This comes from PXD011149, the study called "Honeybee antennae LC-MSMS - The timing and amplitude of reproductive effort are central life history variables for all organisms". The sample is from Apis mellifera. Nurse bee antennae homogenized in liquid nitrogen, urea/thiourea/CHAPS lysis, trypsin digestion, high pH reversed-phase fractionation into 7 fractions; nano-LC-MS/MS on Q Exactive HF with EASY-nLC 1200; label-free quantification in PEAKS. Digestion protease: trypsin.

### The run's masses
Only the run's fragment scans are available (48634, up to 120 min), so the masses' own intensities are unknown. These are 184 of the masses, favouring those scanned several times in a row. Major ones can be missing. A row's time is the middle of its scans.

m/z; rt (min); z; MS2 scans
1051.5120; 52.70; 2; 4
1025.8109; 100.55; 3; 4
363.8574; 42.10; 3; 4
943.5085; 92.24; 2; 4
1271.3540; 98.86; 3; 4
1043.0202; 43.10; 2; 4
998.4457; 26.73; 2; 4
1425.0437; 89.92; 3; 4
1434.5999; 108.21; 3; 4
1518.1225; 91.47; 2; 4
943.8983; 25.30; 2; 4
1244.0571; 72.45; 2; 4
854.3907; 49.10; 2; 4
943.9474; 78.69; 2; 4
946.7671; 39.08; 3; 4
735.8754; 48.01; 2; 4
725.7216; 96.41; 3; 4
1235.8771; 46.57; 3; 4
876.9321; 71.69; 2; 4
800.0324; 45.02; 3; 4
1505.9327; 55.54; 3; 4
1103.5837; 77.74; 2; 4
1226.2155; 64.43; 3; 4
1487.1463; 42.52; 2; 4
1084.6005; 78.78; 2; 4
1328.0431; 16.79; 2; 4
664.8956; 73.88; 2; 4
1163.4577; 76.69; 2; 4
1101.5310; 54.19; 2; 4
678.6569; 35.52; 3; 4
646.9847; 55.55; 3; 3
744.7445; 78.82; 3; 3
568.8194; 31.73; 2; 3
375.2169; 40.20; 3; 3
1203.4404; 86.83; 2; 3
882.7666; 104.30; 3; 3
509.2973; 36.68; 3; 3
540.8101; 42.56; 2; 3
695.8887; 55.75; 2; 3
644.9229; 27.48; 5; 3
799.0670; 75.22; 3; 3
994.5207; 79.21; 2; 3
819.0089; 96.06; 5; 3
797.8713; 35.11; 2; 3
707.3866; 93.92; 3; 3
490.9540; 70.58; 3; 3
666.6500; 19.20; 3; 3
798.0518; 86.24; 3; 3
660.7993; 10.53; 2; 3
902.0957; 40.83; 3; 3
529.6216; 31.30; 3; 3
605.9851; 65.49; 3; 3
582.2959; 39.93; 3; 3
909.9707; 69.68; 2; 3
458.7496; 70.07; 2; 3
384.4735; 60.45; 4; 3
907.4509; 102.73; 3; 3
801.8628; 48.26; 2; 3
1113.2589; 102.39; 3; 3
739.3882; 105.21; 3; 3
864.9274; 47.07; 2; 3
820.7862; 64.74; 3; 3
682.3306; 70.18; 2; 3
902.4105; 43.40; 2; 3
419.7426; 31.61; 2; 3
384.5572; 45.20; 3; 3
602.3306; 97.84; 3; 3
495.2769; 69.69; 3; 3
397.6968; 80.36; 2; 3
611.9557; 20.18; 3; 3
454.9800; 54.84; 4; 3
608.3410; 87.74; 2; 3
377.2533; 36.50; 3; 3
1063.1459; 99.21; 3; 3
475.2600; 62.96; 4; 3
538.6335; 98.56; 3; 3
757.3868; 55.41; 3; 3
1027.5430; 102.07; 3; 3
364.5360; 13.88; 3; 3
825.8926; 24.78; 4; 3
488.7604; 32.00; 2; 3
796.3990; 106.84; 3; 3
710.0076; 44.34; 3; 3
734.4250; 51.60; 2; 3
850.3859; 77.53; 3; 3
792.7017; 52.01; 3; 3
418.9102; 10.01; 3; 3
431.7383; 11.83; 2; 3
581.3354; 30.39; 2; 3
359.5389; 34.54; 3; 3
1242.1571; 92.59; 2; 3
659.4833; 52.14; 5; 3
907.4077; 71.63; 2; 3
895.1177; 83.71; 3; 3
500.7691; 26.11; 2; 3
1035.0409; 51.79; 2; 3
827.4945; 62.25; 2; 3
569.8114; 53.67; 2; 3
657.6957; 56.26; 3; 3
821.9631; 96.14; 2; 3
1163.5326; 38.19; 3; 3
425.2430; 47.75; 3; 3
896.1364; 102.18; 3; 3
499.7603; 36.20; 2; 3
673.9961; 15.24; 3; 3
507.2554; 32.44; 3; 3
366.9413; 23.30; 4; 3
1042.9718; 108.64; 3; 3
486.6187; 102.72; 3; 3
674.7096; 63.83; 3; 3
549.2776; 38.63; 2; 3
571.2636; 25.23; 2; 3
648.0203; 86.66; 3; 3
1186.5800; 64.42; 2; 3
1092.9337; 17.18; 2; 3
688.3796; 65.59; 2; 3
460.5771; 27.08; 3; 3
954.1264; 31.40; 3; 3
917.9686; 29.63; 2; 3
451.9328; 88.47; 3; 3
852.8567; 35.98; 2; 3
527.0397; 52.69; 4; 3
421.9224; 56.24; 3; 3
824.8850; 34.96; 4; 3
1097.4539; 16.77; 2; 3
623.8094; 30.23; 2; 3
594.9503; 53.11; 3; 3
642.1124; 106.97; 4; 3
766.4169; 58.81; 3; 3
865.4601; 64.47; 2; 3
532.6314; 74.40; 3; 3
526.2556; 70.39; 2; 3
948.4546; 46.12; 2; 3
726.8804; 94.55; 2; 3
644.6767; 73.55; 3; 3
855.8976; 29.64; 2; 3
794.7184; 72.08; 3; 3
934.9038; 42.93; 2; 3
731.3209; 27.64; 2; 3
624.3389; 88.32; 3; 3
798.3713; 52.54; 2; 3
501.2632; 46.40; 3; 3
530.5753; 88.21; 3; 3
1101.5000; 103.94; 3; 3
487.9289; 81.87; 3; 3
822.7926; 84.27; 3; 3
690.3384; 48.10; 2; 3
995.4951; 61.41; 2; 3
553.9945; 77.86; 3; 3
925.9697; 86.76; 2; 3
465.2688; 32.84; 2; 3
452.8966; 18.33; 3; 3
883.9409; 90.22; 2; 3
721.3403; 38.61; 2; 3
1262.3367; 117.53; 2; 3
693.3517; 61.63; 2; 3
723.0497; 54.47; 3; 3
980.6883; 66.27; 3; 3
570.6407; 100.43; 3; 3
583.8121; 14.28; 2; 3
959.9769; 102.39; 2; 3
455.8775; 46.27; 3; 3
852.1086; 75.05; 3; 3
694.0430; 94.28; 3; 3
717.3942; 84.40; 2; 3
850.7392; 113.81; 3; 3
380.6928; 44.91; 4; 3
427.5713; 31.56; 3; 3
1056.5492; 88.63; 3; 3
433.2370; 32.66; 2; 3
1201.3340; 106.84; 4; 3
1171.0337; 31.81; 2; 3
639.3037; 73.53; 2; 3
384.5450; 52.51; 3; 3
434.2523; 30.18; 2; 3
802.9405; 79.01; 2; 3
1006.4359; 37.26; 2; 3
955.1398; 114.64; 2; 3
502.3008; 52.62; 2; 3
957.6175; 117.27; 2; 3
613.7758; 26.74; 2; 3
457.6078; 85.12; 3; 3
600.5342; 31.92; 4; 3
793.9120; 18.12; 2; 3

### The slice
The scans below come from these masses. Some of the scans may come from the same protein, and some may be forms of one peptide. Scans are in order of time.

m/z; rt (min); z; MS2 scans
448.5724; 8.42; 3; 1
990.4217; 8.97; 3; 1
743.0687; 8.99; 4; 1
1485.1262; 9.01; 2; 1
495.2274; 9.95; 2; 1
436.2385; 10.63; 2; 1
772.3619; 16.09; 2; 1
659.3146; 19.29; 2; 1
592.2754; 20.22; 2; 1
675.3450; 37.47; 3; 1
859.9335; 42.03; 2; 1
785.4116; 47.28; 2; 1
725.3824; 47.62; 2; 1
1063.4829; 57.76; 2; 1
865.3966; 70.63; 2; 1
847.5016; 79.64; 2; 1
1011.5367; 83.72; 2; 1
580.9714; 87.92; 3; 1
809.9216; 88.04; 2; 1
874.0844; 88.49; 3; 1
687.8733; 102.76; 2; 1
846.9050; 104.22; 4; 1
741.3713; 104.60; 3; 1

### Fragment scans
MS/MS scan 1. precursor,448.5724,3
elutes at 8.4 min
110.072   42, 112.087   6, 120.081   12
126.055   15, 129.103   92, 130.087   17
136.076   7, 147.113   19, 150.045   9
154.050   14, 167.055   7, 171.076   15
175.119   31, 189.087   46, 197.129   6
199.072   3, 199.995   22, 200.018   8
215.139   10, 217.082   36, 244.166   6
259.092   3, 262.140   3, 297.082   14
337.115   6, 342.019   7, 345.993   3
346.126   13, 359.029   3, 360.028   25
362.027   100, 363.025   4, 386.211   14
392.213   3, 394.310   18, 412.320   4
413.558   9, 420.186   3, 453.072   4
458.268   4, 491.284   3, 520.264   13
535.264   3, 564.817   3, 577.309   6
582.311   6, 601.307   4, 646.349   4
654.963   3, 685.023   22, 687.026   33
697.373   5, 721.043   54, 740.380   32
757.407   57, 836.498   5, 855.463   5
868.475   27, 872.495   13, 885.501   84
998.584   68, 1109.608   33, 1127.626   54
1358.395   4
Proposed peptide: SEEIKGTGRPNR
Confidence in the match: confident
Ions assigned:
immonium R-NH3	112.087
y1+	175.119
a2+	189.087
b2-H2O+	199.072
b2+	217.082
internal EE	259.092
b3+	346.126
y3+	386.211
y9-NH3++	491.284
y5-NH3+	582.311
y7-NH3+	740.380
y7+	757.407
y8-NH3+	868.475
y8+	885.501
y9+	998.584
y10-H2O+	1109.608
y10+	1127.626

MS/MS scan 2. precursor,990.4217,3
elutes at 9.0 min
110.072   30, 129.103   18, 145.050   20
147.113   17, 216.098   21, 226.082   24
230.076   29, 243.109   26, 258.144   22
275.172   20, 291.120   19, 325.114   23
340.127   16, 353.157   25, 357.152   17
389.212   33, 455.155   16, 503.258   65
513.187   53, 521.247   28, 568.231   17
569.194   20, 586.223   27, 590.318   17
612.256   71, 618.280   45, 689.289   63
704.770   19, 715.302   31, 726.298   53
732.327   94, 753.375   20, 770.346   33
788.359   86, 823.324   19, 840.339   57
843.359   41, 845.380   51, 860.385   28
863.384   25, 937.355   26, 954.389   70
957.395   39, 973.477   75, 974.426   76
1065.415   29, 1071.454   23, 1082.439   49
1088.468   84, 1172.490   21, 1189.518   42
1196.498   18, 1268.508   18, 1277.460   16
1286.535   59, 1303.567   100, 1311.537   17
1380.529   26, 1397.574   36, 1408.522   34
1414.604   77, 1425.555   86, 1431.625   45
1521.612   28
Proposed peptide: NTHC[Carbamidomethyl]VNNNQNDNIQNTNNQNDNNQK
Confidence in the match: confident
Ions assigned:
immonium H	110.072
y1-H2O+	129.103
y1+	147.113
b2+	216.098
internal ND	230.076
internal NQ	243.109
y2-NH3+	258.144
y2+	275.172
b3+	353.157
internal NNQ	357.152
y3+	389.212
y4+	503.258
b4+	513.187
b5+	612.256
y5+	618.280
b12-NH3++	704.770
y6-NH3+	715.302
b6+	726.298
y6+	732.327
b7-NH3+	823.324
b7+	840.339
y7-NH3+	843.359
y7+	860.385
b8-NH3+	937.355
b8+	954.389
y8-NH3+	957.395
y8+	974.426
b9-NH3+	1065.415
y9-NH3+	1071.454
b9+	1082.439
y9+	1088.468
y10-NH3+	1172.490
y10+	1189.518
b10+	1196.498
y11-NH3+	1286.535
y11+	1303.567
b12-NH3+	1408.522
y12-NH3+	1414.604
b12+	1425.555
y12+	1431.625
b13-NH3+	1521.612

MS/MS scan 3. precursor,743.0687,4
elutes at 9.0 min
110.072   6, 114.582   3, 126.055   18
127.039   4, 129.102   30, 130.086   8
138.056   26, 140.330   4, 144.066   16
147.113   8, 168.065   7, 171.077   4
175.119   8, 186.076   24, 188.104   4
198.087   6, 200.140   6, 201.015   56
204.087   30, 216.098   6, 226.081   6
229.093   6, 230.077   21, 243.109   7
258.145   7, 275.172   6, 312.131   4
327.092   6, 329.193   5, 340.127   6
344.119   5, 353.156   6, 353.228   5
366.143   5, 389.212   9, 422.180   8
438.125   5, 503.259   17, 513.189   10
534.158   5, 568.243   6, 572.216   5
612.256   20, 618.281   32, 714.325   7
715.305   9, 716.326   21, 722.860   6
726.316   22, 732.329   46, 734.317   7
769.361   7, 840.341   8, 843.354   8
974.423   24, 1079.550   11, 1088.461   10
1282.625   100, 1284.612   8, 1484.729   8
Same neutral mass as scan 2, in a different charge state and at about the same time. The peaks in common include that scan's y1+, y2+, y3+, y4+, y5+, y6+, y8+ and y9+.
Proposed peptide: NTHC[Carbamidomethyl]VNNNQNDNIQNTNNQNDNNQK
Confidence in the match: confident
Ions assigned:
immonium H	110.072
y1-H2O+	129.102
y1-NH3+	130.086
y1+	147.113
a2+	188.104
b2-H2O+	198.087
b2+	216.098
y2-NH3+	258.145
y2+	275.172
internal NDN	344.119
b3+	353.156
y3+	389.212
y7-NH3++	422.180
y4+	503.259
b4+	513.189
b5+	612.256
y5+	618.281
y6-H2O+	714.325
y6-NH3+	715.305
y12++	716.326
y6+	732.329
b7+	840.341
y7-NH3+	843.354
y8+	974.423
y9+	1088.461

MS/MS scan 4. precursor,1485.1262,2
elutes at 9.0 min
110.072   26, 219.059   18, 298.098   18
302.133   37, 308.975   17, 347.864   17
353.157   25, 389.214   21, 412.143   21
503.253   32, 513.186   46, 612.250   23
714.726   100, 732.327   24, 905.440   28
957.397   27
The same neutral mass as scan 2, in a different charge state and at about the same time. Shared peaks include scan 2's b3+, b4+, b5+, y3+, y4+ and y6+.
Proposed peptide: NTHC[Carbamidomethyl]VNNNQNDNIQNTNNQNDNNQK
Confidence in the match: probable
Ions assigned:
immonium H	110.072
internal HC[Carbamidomethyl]	298.098
b3+	353.157
y3+	389.214
y4+	503.253
b4+	513.186
b5+	612.250
y6+	732.327
y8-NH3+	957.397

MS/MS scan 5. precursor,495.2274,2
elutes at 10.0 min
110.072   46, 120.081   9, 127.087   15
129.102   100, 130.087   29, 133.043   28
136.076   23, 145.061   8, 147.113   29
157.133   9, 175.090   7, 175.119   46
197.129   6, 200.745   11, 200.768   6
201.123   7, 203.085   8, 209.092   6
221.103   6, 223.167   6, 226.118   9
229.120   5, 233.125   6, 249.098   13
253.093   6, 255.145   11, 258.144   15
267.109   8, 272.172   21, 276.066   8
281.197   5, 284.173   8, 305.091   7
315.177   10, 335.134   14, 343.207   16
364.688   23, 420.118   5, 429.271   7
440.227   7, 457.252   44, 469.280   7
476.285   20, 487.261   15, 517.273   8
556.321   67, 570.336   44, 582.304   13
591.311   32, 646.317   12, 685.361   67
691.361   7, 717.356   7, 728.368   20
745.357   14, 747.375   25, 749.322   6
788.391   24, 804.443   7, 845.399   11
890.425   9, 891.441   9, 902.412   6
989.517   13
Proposed peptide: SGC[Carbamidomethyl]DLNAPR
Confidence in the match: confident
Ions assigned:
immonium C(cam)	133.043
b2+	145.061
y1+	175.119
y2-NH3+	255.145
y2+	272.172
b3+	305.091
y3+	343.207
b4+	420.118
y4-NH3+	440.227
y4+	457.252
y5+	570.336
y6+	685.361
y7+	845.399
y8+	902.412

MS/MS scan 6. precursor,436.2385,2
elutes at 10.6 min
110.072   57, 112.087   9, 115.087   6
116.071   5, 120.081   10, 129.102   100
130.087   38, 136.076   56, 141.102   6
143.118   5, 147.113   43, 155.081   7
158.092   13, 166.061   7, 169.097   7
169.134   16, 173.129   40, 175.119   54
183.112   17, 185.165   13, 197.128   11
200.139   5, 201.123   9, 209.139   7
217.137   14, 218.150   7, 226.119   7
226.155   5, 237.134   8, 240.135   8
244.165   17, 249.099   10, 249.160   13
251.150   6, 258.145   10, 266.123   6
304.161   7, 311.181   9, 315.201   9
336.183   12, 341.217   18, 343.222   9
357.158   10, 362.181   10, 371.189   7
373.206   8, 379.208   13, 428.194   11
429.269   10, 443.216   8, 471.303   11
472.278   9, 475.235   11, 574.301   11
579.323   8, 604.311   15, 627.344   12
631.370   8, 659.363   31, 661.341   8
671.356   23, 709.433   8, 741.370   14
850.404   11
Proposed peptide: TVPVC[Carbamidomethyl]APK
Confidence in the match: probable
Ions assigned:
y1-H2O+	129.102
y1-NH3+	130.087
y1+	147.113
a2+	173.129
b2-H2O+	183.112
b2+	201.123
y2-H2O+	226.155
y2+	244.165
y3+	315.201
y6++	336.183
internal PVC[Carbamidomethyl]	357.158
internal PVC[Carbamidomethyl]A	428.194
y4+	475.235
y5+	574.301
y6+	671.356

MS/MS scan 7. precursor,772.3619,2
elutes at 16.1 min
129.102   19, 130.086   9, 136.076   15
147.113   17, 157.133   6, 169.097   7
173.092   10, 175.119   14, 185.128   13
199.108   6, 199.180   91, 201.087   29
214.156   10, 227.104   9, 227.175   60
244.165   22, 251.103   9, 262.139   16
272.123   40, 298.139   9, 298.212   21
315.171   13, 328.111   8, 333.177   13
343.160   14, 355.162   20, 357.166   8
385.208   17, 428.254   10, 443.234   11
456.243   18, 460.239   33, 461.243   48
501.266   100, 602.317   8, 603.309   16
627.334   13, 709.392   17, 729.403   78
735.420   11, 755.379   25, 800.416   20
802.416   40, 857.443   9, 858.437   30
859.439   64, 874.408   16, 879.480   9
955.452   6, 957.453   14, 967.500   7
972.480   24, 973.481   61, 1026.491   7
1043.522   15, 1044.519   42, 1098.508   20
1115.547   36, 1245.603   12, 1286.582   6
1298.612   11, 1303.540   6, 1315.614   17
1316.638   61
Proposed peptide: QLPDDTPTDTPSEK
Confidence in the match: possible
Ions assigned:
y1-H2O+	129.102
y1-NH3+	130.086
y1+	147.113
a2+	214.156
y4+	460.239
y8+	874.408
y9-H2O+	957.453

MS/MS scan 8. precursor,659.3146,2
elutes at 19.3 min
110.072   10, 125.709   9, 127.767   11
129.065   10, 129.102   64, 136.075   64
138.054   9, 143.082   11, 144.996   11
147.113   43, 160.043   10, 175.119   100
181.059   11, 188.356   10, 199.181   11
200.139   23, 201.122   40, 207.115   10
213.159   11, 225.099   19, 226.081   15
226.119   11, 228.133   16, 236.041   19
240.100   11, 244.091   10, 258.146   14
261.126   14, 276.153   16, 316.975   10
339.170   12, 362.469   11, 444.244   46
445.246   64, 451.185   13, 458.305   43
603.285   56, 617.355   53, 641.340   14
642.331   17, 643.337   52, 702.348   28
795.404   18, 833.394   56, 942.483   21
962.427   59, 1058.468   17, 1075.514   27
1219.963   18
Proposed peptide: QNLEMVAQNDR
Confidence in the match: confident
Ions assigned:
y1+	175.119
b2-H2O+	225.099
b2-NH3+	226.081
b3-NH3+	339.170
y5+	603.285
y6+	702.348
y7+	833.394
y8+	962.427
y9+	1075.514

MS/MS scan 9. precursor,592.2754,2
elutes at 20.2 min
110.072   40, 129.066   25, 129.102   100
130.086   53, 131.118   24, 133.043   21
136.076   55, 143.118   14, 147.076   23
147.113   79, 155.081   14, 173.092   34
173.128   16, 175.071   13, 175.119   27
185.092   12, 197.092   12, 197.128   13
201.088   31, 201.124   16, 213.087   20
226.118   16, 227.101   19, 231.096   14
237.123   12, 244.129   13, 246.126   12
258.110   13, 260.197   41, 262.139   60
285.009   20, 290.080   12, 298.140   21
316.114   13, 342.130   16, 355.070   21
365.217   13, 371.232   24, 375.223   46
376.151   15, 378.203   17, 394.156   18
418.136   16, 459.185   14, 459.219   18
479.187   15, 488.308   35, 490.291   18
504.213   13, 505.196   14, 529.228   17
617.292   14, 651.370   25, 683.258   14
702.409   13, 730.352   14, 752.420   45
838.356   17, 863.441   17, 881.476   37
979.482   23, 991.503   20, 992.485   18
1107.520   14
Proposed peptide: unidentified

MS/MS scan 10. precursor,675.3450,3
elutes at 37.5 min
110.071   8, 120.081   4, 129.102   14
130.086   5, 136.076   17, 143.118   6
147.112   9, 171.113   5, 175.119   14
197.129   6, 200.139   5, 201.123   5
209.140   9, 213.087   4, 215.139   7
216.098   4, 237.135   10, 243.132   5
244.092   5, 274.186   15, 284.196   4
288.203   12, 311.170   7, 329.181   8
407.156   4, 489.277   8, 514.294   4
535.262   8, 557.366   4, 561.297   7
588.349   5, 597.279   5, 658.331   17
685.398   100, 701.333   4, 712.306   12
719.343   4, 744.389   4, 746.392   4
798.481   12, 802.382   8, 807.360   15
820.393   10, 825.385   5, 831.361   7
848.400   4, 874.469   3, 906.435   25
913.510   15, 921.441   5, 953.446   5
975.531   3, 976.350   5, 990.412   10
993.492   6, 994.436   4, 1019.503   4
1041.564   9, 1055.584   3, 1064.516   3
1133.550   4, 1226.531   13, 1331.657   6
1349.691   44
Proposed peptide: HVPSGGPSTYQDIPVSNIR
Confidence in the match: confident
Ions assigned:
immonium H	110.071
immonium Y	136.076
y1+	175.119
internal VP	197.129
a2+	209.140
internal QD-CO	216.098
b2+	237.135
internal QD	244.092
y2+	288.203
internal YQD	407.156
y4+	489.277
b6+	535.262
y5+	588.349
y6+	685.398
b8-H2O+	701.333
b8+	719.343
y7+	798.481
b9-H2O+	802.382
b9+	820.393
y8+	913.510
y9+	1041.564
b12+	1226.531
Looks chimeric with: ITNIVMDTADVR (2+), giving b2+ 215.139, y2+ 274.186, b3+ 329.181, y5+ 561.297, y7+ 807.360, y8+ 906.435

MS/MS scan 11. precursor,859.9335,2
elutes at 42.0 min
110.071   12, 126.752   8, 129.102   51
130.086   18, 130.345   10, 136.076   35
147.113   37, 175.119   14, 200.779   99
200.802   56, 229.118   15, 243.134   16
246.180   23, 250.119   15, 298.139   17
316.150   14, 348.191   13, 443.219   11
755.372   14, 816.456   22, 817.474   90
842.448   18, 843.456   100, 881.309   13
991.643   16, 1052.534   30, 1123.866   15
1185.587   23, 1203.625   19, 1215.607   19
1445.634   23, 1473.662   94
Proposed peptide: [Acetyl]-SIAQDRPELYEEVK
Confidence in the match: probable
Ions assigned:
y1-H2O+	129.102
y1-NH3+	130.086
immonium Y	136.076
y1+	147.113
b2+	243.134
y2+	246.180
b9+	1052.534
b10+	1215.607
b12+	1473.662

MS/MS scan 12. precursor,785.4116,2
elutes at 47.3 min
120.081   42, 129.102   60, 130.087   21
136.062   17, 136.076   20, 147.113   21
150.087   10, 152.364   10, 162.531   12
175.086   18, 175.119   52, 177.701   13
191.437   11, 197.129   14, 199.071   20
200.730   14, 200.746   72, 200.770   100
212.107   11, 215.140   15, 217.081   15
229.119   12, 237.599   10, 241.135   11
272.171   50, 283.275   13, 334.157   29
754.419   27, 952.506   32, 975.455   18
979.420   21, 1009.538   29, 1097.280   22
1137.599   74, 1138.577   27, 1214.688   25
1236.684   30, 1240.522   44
Proposed peptide: FWVGAGPTPSPQGIR
Confidence in the match: probable
Ions assigned:
immonium F	120.081
y1+	175.119
b2+	334.157
y7+	754.419
y9+	952.506
y10+	1009.538
y12+	1137.599
y13+	1236.684

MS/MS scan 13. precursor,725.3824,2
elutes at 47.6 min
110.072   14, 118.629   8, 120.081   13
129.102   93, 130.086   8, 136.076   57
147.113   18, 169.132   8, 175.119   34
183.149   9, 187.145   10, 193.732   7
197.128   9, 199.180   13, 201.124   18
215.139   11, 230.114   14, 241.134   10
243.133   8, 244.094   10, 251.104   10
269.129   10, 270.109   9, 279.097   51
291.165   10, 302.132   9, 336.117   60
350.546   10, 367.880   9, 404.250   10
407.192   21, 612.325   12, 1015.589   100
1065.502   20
Proposed peptide: YDGVPSTLNVISGK
Confidence in the match: probable
Ions assigned:
y1-H2O+	129.102
y1-NH3+	130.086
immonium Y	136.076
y1+	147.113
internal VP-CO	169.132
internal TL-CO	187.145
internal VP	197.128
internal IS	201.124
internal TL	215.139
a2+	251.104
b2+	279.097
y3+	291.165
b3+	336.117
y4+	404.250
y10+	1015.589

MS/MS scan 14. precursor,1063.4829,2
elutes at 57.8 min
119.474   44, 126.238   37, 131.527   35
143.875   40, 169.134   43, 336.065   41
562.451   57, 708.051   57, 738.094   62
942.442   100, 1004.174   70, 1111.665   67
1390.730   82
Proposed peptide: MEVGIEDC[Carbamidomethyl]LHIEFEYNK
Confidence in the match: possible
Ions assigned:
y7+	942.442

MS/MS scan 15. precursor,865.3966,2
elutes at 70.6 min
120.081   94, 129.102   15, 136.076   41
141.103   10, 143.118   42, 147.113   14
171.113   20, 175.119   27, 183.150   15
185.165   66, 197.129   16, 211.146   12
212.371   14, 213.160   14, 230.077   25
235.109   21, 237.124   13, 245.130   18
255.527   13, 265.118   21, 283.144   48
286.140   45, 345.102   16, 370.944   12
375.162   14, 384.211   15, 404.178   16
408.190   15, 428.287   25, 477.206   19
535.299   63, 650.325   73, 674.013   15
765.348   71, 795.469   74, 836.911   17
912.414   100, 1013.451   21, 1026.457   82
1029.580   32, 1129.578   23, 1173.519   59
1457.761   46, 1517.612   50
Proposed peptide: IVNDDFNFDDVNFR
Confidence in the match: confident
Ions assigned:
immonium F	120.081
y1+	175.119
a2+	185.165
b2+	213.160
internal ND	230.077
internal NDD	345.102
y4+	535.299
y5+	650.325
y6+	765.348
y7+	912.414
y8+	1026.457
y9+	1173.519
y12+	1517.612
Looks chimeric with: GLDFYGATYFPTETPHPAAQPLAK (3+), giving y1+ 147.113, b2+ 171.113, b3+ 286.140, y4+ 428.287, y8+ 795.469, y10+ 1029.580, y14+ 1457.761

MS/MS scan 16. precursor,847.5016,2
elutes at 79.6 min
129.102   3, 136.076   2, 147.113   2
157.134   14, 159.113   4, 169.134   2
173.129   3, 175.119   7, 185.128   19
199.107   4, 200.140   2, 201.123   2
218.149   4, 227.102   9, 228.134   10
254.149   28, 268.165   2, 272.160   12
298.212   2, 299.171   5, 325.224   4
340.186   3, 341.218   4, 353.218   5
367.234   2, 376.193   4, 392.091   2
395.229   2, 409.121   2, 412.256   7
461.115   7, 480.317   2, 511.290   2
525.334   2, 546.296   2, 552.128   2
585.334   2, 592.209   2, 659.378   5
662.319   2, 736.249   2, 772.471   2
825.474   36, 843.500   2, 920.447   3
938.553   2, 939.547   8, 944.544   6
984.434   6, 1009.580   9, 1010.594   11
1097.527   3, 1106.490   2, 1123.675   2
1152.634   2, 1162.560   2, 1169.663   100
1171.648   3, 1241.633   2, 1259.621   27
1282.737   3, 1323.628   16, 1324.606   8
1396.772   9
Proposed peptide: AIINLPQTAILAVGSGR
Confidence in the match: confident
Ions assigned:
a2+	157.134
y1+	175.119
b2+	185.128
internal IN-CO	200.140
internal IN	228.134
b3+	298.212
internal IIN	341.218
y4+	376.193
b4-NH3+	395.229
b4+	412.256
internal PQTAI	511.290
b5+	525.334
y6+	546.296
y12++	585.334
y7+	659.378
y8+	772.471
y9+	843.500
y10+	944.544
y12-NH3+	1152.634
y12+	1169.663
y13+	1282.737
y14+	1396.772

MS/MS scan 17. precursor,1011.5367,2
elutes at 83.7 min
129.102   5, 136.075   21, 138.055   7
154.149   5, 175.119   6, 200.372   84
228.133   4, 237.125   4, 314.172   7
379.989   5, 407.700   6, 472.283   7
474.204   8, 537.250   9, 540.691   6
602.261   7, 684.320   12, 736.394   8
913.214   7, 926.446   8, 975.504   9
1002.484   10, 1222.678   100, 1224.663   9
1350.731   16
Proposed peptide: VVDMQVQPYLLYTPSLR
Confidence in the match: probable
Ions assigned:
immonium Y	136.075
y1+	175.119
internal QV	228.133
b3+	314.172
y4+	472.283
y6+	736.394
y10+	1222.678
y11+	1350.731

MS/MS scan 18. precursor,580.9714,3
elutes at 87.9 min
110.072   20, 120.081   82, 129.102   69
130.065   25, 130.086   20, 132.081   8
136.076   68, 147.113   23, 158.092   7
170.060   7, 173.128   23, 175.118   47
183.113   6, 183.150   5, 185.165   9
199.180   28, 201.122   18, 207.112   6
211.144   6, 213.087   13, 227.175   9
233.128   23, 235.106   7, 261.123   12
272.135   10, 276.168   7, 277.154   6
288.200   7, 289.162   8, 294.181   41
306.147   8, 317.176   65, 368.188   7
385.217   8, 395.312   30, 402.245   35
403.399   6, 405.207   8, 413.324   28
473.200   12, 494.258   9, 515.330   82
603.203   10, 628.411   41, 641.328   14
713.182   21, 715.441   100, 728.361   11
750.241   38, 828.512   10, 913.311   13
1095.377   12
Proposed peptide: LLKPYPDWSFAEFK
Confidence in the match: probable
Ions assigned:
immonium F	120.081
y1-H2O+	129.102
y1-NH3+	130.086
immonium Y	136.076
y1+	147.113
a2+	199.180
b2+	227.175
y2-H2O+	276.168
y2-NH3+	277.154
y2+	294.181
internal SFA	306.147
internal PYPD	473.200
y4+	494.258
y5+	641.328
y6+	728.361
Looks chimeric with: M[Oxidation]PC[Carbamidomethyl]TEDYLSLILNR (3+), giving y1+ 175.118, y2+ 289.162, y3+ 402.245, y4+ 515.330, y5+ 628.411, y6+ 715.441, b6+ 750.241, b7+ 913.311

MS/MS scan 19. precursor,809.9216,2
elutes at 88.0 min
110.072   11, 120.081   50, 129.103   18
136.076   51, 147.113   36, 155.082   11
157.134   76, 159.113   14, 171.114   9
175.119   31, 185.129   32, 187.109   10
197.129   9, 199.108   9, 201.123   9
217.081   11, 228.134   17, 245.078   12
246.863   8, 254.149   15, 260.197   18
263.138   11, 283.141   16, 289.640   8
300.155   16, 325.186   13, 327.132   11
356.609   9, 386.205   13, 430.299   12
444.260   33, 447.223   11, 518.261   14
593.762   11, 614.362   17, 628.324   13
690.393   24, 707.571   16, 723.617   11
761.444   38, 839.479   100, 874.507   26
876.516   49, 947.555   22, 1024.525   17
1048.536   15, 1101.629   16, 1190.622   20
Proposed peptide: AIDEDQAADFLAVLK
Confidence in the match: confident
Ions assigned:
immonium F	120.081
y1-H2O+	129.103
y1+	147.113
a2+	157.134
b2+	185.129
y2+	260.197
b3+	300.155
y4+	430.299
internal ADFL	447.223
y8+	876.516
y9+	947.555

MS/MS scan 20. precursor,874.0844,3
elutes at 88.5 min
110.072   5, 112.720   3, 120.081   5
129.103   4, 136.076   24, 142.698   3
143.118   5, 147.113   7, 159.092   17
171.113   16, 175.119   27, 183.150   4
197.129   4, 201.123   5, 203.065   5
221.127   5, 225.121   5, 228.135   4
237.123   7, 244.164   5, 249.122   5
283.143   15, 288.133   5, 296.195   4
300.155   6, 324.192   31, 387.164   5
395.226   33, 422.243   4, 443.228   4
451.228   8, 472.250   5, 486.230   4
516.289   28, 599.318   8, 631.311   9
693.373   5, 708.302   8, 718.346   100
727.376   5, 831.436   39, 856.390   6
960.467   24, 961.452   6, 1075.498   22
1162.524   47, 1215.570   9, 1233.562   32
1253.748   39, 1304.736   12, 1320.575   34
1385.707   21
Proposed peptide: VAEWLQTLNNMSASDELSDNQVR
Confidence in the match: confident
Ions assigned:
a2+	143.118
immonium W	159.092
b2+	171.113
y1+	175.119
internal LS	201.123
internal SD	203.065
internal LN	228.135
b3+	300.155
internal AEW	387.164
b4+	486.230
y4+	516.289
b5+	599.318
y5+	631.311
y6+	718.346
b6+	727.376
y7+	831.436
y8+	960.467
y9+	1075.498
y10+	1162.524
y11-H2O+	1215.570
y11+	1233.562

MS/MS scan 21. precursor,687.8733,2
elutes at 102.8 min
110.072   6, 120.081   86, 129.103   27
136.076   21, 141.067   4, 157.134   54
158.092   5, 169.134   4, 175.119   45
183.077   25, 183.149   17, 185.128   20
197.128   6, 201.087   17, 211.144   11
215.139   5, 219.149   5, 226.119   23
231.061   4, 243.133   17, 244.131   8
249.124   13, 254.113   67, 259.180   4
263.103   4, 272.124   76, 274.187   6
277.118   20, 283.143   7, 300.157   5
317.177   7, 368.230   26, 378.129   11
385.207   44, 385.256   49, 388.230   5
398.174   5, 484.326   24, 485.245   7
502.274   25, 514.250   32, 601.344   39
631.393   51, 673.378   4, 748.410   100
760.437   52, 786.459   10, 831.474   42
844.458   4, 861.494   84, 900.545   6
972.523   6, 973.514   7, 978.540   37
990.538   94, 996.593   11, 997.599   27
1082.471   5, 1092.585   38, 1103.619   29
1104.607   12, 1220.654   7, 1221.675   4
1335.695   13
Proposed peptide: [Acetyl]-ASALELFVNNVR
Confidence in the match: confident
Ions assigned:
immonium F	120.081
y1-NH3+	158.092
y1+	175.119
b2-H2O+	183.077
b2+	201.087
internal LE-CO	215.139
internal LE	243.133
a3+	244.131
b3-H2O+	254.113
b3+	272.124
y2+	274.187
b4+	385.207
y3+	388.230
y4-NH3+	485.245
y4+	502.274
b5+	514.250
y5+	601.344
y6+	748.410
y7+	861.494
y8-H2O+	972.523
y8-NH3+	973.514
y8+	990.538
y9+	1103.619
Looks chimeric with: ALDDFYDKNFAEFVPLR (3+), giving b2+ 185.128, b3+ 300.157, y3+ 385.256, y4+ 484.326, y5+ 631.393, y6+ 760.437, y7+ 831.474, y8+ 978.540, y9+ 1092.585

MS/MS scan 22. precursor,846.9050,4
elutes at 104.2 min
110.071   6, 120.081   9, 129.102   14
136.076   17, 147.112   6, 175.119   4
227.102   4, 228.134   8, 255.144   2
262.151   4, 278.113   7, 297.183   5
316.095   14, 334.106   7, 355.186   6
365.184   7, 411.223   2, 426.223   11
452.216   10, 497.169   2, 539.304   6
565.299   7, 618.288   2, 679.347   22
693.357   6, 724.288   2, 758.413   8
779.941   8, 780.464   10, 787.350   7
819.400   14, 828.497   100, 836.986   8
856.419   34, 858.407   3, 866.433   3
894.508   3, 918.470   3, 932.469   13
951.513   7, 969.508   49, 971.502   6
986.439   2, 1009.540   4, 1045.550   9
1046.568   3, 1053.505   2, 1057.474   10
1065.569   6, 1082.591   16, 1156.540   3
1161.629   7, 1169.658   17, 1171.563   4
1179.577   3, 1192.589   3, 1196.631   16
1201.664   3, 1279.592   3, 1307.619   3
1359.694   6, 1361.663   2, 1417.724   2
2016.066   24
Proposed peptide: no reliable match

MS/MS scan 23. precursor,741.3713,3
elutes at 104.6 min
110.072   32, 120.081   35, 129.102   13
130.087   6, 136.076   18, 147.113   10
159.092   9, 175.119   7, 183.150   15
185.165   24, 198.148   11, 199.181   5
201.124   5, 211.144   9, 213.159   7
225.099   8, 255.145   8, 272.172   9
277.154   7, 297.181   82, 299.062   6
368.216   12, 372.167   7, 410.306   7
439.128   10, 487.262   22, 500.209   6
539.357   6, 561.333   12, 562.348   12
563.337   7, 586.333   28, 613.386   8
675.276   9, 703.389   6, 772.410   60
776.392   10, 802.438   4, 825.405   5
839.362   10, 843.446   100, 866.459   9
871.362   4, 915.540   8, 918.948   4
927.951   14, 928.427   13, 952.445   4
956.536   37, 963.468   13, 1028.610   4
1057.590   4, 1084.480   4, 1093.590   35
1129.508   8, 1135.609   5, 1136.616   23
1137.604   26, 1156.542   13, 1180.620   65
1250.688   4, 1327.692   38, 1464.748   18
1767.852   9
Proposed peptide: unidentified

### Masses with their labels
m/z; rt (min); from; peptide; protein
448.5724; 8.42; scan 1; SEEIKGTGRPNR; Dihydrolipoamide acetyltransferase component of pyruvate dehydrogenase complex (A0A7M7R8J0)
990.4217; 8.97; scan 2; NTHC[Carbamidomethyl]VNNNQNDNIQNTNNQNDNNQK; Mrjp2
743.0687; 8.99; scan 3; NTHC[Carbamidomethyl]VNNNQNDNIQNTNNQNDNNQK; Mrjp2
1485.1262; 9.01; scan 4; NTHC[Carbamidomethyl]VNNNQNDNIQNTNNQNDNNQK; Mrjp2
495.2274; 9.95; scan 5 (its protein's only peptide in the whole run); SGC[Carbamidomethyl]DLNAPR; Rabankyrin-5 isoform X1 (A0A7M7FZR2) (rests on one peptide)
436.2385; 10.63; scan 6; TVPVC[Carbamidomethyl]APK; Mrjp2
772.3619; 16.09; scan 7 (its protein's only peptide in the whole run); QLPDDTPTDTPSEK (uncertain); LMBR1 domain-containing protein 2 homolog (A0A7M6UPF4), if the peptide is right (rests on one peptide)
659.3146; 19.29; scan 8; QNLEMVAQNDR; Mrjp2
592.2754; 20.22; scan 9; unknown; -
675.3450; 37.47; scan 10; HVPSGGPSTYQDIPVSNIR; Dihydrolipoamide acetyltransferase component of pyruvate dehydrogenase complex (A0A7M7R8J0)
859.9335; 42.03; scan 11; [Acetyl]-SIAQDRPELYEEVK; Vacuolar protein sorting-associated protein 28 homolog (A0A7M7L0G2)
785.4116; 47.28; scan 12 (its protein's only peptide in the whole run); FWVGAGPTPSPQGIR; Protein Skeletor, isoforms B/C isoform X1 (A0A7M7GR09) (rests on one peptide)
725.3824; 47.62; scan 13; YDGVPSTLNVISGK; Mrjp2
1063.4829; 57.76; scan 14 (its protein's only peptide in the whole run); MEVGIEDC[Carbamidomethyl]LHIEFEYNK (uncertain); Vacuolar protein sorting-associated protein 26 (A0A7M7R848), if the peptide is right (rests on one peptide)
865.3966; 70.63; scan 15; IVNDDFNFDDVNFR; Mrjp2
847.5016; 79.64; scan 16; AIINLPQTAILAVGSGR; Dihydrolipoamide acetyltransferase component of pyruvate dehydrogenase complex (A0A7M7R8J0)
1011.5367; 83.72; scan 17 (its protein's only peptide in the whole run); VVDMQVQPYLLYTPSLR; 5'-3' exoribonuclease 1 (A0A7M7R7P2) (rests on one peptide)
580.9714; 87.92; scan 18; LLKPYPDWSFAEFK; Mrjp2
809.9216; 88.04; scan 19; AIDEDQAADFLAVLK; Dihydrolipoamide acetyltransferase component of pyruvate dehydrogenase complex (A0A7M7R8J0)
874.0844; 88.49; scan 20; VAEWLQTLNNMSASDELSDNQVR; Vacuolar protein sorting-associated protein 28 homolog (A0A7M7L0G2)
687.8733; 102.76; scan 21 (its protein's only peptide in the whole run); [Acetyl]-ASALELFVNNVR; COP9 signalosome complex subunit 3 (A0A7M7MNQ3) (rests on one peptide)
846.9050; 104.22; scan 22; unknown; -
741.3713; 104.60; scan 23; unknown; -

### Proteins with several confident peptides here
- Scans 1, 10, 16 and 19: 4 peptides of Dihydrolipoamide acetyltransferase component of pyruvate dehydrogenase complex (551631, A0A7M7R8J0). These scans cover residues 333-344, 383-401, 547-563 and 586-600 of its 622 residues.
- Scans 2, 3, 4, 6, 8, 13, 15 and 18: 6 peptides of Major royal jelly protein 2 (Mrjp2, O77061). These scans cover residues 84-97, 104-117, 147-154, 337-347, 386-399 and 411-435 of its 452 residues.
- Scans 11 and 20: 2 peptides of Vacuolar protein sorting-associated protein 28 homolog (408783, A0A7M7L0G2). These scans cover residues 582-595 and 750-772 of its 793 residues.